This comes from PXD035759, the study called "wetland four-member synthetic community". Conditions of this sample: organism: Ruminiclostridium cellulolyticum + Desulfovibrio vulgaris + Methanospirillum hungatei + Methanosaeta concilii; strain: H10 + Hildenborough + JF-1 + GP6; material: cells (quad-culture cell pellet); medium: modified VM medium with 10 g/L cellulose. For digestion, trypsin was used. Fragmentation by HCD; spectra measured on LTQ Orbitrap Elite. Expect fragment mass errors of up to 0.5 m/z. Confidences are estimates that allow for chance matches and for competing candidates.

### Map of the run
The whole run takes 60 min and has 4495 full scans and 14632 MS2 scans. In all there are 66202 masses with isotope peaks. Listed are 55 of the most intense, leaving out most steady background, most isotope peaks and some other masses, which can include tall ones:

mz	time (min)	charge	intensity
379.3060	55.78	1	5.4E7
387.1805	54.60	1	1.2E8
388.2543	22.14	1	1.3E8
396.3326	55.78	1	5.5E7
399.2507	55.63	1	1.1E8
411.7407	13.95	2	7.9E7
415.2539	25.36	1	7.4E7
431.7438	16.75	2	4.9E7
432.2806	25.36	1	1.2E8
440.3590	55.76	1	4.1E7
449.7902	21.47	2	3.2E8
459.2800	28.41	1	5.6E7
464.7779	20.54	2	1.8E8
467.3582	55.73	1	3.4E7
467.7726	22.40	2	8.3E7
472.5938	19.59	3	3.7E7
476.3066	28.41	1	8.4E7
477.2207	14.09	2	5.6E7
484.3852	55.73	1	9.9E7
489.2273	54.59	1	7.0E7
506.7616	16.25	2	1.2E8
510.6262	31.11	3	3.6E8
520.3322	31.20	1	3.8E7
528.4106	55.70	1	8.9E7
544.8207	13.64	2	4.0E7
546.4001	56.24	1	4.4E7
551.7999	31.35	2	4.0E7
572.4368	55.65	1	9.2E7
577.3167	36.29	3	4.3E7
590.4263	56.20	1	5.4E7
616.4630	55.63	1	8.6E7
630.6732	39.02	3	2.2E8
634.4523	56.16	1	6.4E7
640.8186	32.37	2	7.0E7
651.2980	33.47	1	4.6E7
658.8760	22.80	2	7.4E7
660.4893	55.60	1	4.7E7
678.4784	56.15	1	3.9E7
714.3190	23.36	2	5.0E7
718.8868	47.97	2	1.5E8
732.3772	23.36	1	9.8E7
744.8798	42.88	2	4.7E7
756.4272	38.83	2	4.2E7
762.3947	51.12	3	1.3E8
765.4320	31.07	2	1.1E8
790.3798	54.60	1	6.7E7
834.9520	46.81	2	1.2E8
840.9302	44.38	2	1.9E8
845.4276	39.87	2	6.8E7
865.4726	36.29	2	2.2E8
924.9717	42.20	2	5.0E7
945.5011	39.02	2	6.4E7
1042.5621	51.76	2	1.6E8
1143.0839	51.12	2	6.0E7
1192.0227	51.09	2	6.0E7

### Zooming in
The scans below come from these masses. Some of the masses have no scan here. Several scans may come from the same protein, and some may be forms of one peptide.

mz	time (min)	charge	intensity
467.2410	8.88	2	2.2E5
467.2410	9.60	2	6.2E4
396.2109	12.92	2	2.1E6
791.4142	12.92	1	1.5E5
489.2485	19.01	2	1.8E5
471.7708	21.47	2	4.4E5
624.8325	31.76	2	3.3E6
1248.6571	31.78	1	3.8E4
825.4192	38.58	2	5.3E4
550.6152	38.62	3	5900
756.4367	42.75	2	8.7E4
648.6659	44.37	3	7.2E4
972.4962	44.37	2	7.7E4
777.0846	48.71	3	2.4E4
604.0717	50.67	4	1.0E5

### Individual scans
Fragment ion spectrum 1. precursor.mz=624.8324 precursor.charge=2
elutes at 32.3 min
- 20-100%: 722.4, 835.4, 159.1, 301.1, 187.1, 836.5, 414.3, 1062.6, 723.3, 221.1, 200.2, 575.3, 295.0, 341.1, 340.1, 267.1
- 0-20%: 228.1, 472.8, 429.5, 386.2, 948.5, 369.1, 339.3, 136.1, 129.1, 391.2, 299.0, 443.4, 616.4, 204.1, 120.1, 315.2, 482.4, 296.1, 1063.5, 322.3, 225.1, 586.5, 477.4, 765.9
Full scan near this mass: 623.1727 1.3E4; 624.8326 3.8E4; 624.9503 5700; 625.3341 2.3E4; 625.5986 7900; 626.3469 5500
First choice: SVNLIFNEQGK
Chance of being right: 99%
Next best: none close
Source protein: RNA-binding protein Hfq (hfq, B8I2Q2)
Assigned peaks: 204.1 -> y2, 575.3 -> y5, 722.4 -> y6, 835.4 -> y7, 948.5 -> y8, 1062.6 -> y9, 187.1 -> b2, 301.1 -> b3, 414.3 -> b4, 129.1 -> y1-H2O, 315.2 -> y3-NH3, 159.1 -> a2, 386.2 -> a4, 120.1 -> Imm-F, 723.3 -> y6 isotope, 836.5 -> y7 isotope, 1063.5 -> y9 isotope

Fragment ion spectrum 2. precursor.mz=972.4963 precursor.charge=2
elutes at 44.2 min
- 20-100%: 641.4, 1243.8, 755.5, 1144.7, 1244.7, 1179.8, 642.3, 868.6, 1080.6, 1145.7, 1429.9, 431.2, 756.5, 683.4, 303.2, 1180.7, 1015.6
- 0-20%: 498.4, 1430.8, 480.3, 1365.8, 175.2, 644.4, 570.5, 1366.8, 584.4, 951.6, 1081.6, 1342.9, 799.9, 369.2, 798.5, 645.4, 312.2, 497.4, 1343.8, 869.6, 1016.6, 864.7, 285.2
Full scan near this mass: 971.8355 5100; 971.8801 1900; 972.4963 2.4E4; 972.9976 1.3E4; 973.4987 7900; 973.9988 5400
First choice: ETVGQSVVEM(ox)LNPIQQR
Chance of being right: 99%
Next best: none close
Source protein: Tryptophan--tRNA ligase (trpS, B8I1G7)
Assigned peaks: 175.2 -> y1, 303.2 -> y2, 431.2 -> y3, 641.4 -> y5, 755.5 -> y6, 868.6 -> y7, 1015.6 -> y8, 1144.7 -> y9, 1243.8 -> y10, 1342.9 -> y11, 1429.9 -> y12, 285.2 -> y2-H2O, 312.2 -> b3-H2O, 369.2 -> b4-H2O, 497.4 -> b5-H2O, 498.4 -> b5-NH3, 584.4 -> b6-H2O, 683.4 -> b7-H2O, 642.3 -> y5 isotope, 756.5 -> y6 isotope, 869.6 -> y7 isotope, 1016.6 -> y8 isotope, 1145.7 -> y9 isotope, 1244.7 -> y10 isotope, 1343.8 -> y11 isotope, 1430.8 -> y12 isotope

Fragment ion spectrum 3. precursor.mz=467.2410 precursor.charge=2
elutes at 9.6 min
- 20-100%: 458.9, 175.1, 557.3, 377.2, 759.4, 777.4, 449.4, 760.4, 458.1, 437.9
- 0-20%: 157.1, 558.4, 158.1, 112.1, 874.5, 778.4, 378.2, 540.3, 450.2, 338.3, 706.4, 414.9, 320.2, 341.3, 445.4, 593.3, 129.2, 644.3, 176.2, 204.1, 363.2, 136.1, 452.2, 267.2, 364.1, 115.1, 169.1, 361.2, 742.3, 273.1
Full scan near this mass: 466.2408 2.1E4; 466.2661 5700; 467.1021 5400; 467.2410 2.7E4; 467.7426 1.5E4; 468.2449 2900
First choice: RAITDSDR
Chance of being right: 99%
Next best: none close
Source protein: Tryptophan--tRNA ligase (trpS, B8I1G7)
Assigned peaks: 175.1 -> y1, 377.2 -> y3, 593.3 -> y5, 706.4 -> y6, 777.4 -> y7, 341.3 -> b3, 557.3 -> b5, 644.3 -> b6, 759.4 -> b7, 157.1 -> y1-H2O, 273.1 -> y2-NH3, 540.3 -> b5-NH3, 742.3 -> b7-NH3, 129.2 -> a1, 458.1 -> precursor-H2O^2+, 378.2 -> y3 isotope, 558.4 -> b5 isotope, 760.4 -> b7 isotope, 778.4 -> y7 isotope

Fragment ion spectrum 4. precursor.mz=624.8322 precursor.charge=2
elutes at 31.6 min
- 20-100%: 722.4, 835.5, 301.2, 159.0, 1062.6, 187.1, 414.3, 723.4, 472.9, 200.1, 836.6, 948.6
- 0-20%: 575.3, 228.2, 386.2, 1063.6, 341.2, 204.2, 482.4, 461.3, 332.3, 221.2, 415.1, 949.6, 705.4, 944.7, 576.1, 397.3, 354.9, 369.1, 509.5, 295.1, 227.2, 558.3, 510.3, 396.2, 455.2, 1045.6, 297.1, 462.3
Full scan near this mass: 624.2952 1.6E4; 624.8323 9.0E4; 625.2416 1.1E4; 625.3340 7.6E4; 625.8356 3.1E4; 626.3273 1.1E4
The same precursor as scan 1. The peaks in common include that scan's b3, b4, y2, y5, y6, y7, y8 and y9.
First choice: SVNLIFNEQGK
Chance of being right: 99%
Next best: none close
Source protein: RNA-binding protein Hfq (hfq, B8I2Q2)
Assigned peaks: 204.2 -> y2, 332.3 -> y3, 461.3 -> y4, 575.3 -> y5, 722.4 -> y6, 835.5 -> y7, 948.6 -> y8, 1062.6 -> y9, 187.1 -> b2, 301.2 -> b3, 414.3 -> b4, 558.3 -> y5-NH3, 705.4 -> y6-NH3, 396.2 -> b4-H2O, 397.3 -> b4-NH3, 509.5 -> b5-H2O, 159.0 -> a2, 386.2 -> a4, 415.1 -> b4 isotope, 576.1 -> y5 isotope, 723.4 -> y6 isotope, 836.6 -> y7 isotope, 949.6 -> y8 isotope, 1063.6 -> y9 isotope

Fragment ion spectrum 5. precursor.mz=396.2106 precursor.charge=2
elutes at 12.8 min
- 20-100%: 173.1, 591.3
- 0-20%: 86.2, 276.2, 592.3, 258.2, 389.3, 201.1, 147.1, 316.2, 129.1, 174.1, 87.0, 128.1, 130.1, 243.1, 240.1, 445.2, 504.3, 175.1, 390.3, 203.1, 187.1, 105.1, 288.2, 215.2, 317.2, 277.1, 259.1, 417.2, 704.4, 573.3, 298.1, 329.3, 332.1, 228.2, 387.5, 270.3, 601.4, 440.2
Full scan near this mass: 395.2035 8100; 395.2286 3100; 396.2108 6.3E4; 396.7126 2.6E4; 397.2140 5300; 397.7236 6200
First choice: SISDIEK
Chance of being right: 99%
Next best: none close
Source protein: Tryptophan--tRNA ligase (trpS, B8I1G7)
Assigned peaks: 147.1 -> y1, 276.2 -> y2, 389.3 -> y3, 504.3 -> y4, 591.3 -> y5, 201.1 -> b2, 129.1 -> y1-H2O, 258.2 -> y2-H2O, 173.1 -> a2, 86.2 -> Imm-L/I, 390.3 -> y3 isotope, 592.3 -> y5 isotope

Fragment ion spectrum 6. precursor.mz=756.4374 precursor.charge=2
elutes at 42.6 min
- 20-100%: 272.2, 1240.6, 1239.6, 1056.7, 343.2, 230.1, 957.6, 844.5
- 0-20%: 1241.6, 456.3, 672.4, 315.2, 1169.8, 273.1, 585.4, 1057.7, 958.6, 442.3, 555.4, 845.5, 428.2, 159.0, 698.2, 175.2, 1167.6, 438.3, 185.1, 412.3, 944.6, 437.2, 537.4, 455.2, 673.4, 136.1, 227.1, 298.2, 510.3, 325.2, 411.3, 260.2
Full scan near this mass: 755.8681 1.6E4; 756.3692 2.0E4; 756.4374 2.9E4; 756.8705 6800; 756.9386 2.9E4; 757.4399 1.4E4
First choice: TGALIVIGDSPEVIK
Chance of being right: 99%
Next best: none close
Source protein: DNA integrity scanning protein DisA (disA, B8I5Q6)
Assigned peaks: 260.2 -> y2, 585.4 -> y5, 672.4 -> y6, 844.5 -> y8, 957.6 -> y9, 1056.7 -> y10, 1169.8 -> y11, 159.0 -> b2, 230.1 -> b3, 343.2 -> b4, 456.3 -> b5, 555.4 -> b6, 325.2 -> b4-H2O, 438.3 -> b5-H2O, 537.4 -> b6-H2O, 315.2 -> a4, 428.2 -> a5, 673.4 -> y6 isotope, 845.5 -> y8 isotope, 958.6 -> y9 isotope, 1057.7 -> y10 isotope

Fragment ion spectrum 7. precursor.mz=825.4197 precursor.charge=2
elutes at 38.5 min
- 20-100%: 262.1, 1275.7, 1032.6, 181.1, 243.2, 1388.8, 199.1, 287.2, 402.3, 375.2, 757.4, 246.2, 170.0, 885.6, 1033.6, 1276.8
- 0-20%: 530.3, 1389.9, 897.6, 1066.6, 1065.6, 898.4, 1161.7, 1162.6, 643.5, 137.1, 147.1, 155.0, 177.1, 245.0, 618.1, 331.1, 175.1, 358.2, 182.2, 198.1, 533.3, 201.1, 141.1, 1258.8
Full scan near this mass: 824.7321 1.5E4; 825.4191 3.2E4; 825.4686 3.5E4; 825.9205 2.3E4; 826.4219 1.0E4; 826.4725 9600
First choice: NM(ox)INEFQNLQGVVK
Chance of being right: 99%
Next best: none close
Source protein: DNA integrity scanning protein DisA (disA, B8I5Q6)
Assigned peaks: 147.1 -> y1, 246.2 -> y2, 402.3 -> y4, 530.3 -> y5, 643.5 -> y6, 757.4 -> y7, 885.6 -> y8, 1032.6 -> y9, 1161.7 -> y10, 1275.7 -> y11, 1388.8 -> y12, 262.1 -> b2, 375.2 -> b3, 245.0 -> b2-NH3, 358.2 -> b3-NH3, 1033.6 -> y9 isotope, 1276.8 -> y11 isotope, 1389.9 -> y12 isotope

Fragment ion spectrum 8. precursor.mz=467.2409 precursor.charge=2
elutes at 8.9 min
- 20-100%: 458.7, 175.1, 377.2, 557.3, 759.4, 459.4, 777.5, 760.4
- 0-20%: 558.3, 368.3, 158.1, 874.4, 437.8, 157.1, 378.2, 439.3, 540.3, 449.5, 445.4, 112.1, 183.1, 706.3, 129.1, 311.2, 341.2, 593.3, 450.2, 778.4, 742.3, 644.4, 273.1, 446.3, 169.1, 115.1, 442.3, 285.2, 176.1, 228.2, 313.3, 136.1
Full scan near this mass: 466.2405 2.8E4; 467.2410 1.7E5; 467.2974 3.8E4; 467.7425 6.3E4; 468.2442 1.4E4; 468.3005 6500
Same precursor as scan 3. The peaks in common include that scan's b5, b6, b7, y1, y3, y5, y6 and y7.
First choice: RAITDSDR
Chance of being right: 99%
Next best: none close
Source protein: Tryptophan--tRNA ligase (trpS, B8I1G7)
Assigned peaks: 175.1 -> y1, 377.2 -> y3, 593.3 -> y5, 706.3 -> y6, 777.5 -> y7, 228.2 -> b2, 341.2 -> b3, 442.3 -> b4, 557.3 -> b5, 644.4 -> b6, 759.4 -> b7, 157.1 -> y1-H2O, 158.1 -> y1-NH3, 273.1 -> y2-NH3, 540.3 -> b5-NH3, 742.3 -> b7-NH3, 129.1 -> a1, 313.3 -> a3, 458.7 -> precursor-H2O^2+, 378.2 -> y3 isotope, 558.3 -> b5 isotope, 778.4 -> y7 isotope

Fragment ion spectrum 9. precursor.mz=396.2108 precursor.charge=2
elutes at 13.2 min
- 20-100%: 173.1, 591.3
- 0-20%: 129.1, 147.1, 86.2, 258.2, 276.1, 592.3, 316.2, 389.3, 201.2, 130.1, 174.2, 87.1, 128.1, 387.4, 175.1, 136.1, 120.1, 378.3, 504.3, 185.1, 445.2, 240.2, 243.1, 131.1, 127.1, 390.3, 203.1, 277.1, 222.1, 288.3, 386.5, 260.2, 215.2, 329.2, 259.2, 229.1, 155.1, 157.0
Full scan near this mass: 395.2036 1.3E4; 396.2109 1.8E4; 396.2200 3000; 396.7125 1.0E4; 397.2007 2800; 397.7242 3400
The same precursor as scan 5 and at about the same time. Shared peaks include scan 5's b2, y1, y2, y3, y4 and y5.
First choice: SISDIEK
Chance of being right: 99%
Next best: none close
Source protein: Tryptophan--tRNA ligase (trpS, B8I1G7)
Assigned peaks: 147.1 -> y1, 276.1 -> y2, 389.3 -> y3, 504.3 -> y4, 591.3 -> y5, 201.2 -> b2, 129.1 -> y1-H2O, 258.2 -> y2-H2O, 173.1 -> a2, 260.2 -> a3, 86.2 -> Imm-L/I, 390.3 -> y3 isotope, 592.3 -> y5 isotope

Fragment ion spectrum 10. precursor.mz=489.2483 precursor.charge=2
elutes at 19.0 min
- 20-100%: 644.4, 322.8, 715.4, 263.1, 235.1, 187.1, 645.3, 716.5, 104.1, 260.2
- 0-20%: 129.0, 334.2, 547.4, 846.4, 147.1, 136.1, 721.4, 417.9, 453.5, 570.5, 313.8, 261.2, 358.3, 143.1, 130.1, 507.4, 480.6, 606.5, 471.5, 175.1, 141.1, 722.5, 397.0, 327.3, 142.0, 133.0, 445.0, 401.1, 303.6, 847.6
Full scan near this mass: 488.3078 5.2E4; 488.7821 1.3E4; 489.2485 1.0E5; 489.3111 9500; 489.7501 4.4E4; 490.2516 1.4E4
First choice: MMAPGTTLR
Chance of being right: 85%
Next best: none close
Source protein: DNA integrity scanning protein DisA (disA, B8I5Q6)
Assigned peaks: 175.1 -> y1, 547.4 -> y5, 644.4 -> y6, 322.8 -> y6^2+, 715.4 -> y7, 358.3 -> y7^2+, 846.4 -> y8, 263.1 -> b2, 334.2 -> b3, 313.8 -> y6-H2O^2+, 235.1 -> a2, 480.6 -> precursor-H2O^2+, 645.3 -> y6 isotope, 716.5 -> y7 isotope, 847.6 -> y8 isotope

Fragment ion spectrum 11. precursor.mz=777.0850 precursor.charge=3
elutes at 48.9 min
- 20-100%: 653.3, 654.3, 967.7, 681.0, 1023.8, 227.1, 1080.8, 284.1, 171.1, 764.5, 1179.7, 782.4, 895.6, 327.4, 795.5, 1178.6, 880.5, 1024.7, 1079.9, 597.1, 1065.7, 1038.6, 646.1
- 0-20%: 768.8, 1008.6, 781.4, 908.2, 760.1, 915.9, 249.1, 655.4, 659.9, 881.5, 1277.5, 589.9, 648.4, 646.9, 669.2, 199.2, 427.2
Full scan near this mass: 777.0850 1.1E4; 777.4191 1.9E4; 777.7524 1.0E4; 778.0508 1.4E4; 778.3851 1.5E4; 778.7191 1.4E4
First choice: AVIITDSDHIILSAVQPETVAH
Chance of being right: 90%
Next best: none close
Source protein: Putative regulatory protein Ccel_1792 (Ccel_1792, B8I2Z9)
Assigned peaks: 227.1 -> y2, 427.2 -> y4, 653.3 -> y6, 327.4 -> y6^2+, 781.4 -> y7, 880.5 -> y8, 1038.6 -> y10, 1023.8 -> y19^2+, 1079.9 -> y20^2+, 171.1 -> b2, 284.1 -> b3, 199.2 -> b4^2+, 1065.7 -> b10, 1178.6 -> b11, 589.9 -> b11^2+, 654.3 -> y6 isotope, 881.5 -> y8 isotope

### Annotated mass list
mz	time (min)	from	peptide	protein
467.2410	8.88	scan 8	RAITDSDR	trpS
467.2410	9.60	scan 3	RAITDSDR	trpS
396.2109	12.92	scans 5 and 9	SISDIEK	trpS
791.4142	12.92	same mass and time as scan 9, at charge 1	SISDIEK	trpS
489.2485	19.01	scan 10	MMAPGTTLR	disA
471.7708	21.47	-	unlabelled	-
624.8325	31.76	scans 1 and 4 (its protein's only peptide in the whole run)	SVNLIFNEQGK	hfq (rests on one peptide)
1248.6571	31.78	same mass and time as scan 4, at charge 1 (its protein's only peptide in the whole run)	SVNLIFNEQGK	hfq (rests on one peptide)
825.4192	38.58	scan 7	NM(ox)INEFQNLQGVVK	disA
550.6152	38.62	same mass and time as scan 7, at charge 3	NM(ox)INEFQNLQGVVK	disA
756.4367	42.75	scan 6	TGALIVIGDSPEVIK	disA
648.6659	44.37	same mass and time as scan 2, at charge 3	ETVGQSVVEM(ox)LNPIQQR	trpS
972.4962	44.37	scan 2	ETVGQSVVEM(ox)LNPIQQR	trpS
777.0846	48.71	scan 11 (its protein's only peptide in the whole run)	AVIITDSDHIILSAVQPETVAH	Ccel_1792 (rests on one peptide)
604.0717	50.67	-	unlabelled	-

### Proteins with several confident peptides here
- Scans 2, 3, 5, 8 and 9: 3 peptides of Tryptophan--tRNA ligase (trpS, B8I1G7). These scans cover residues 226-233, 259-265 and 277-293 of its 336 residues.
- Scans 6, 7 and 10: 3 peptides of DNA integrity scanning protein DisA (disA, B8I5Q6). These scans cover residues 17-25, 36-50 and 309-322 of its 361 residues.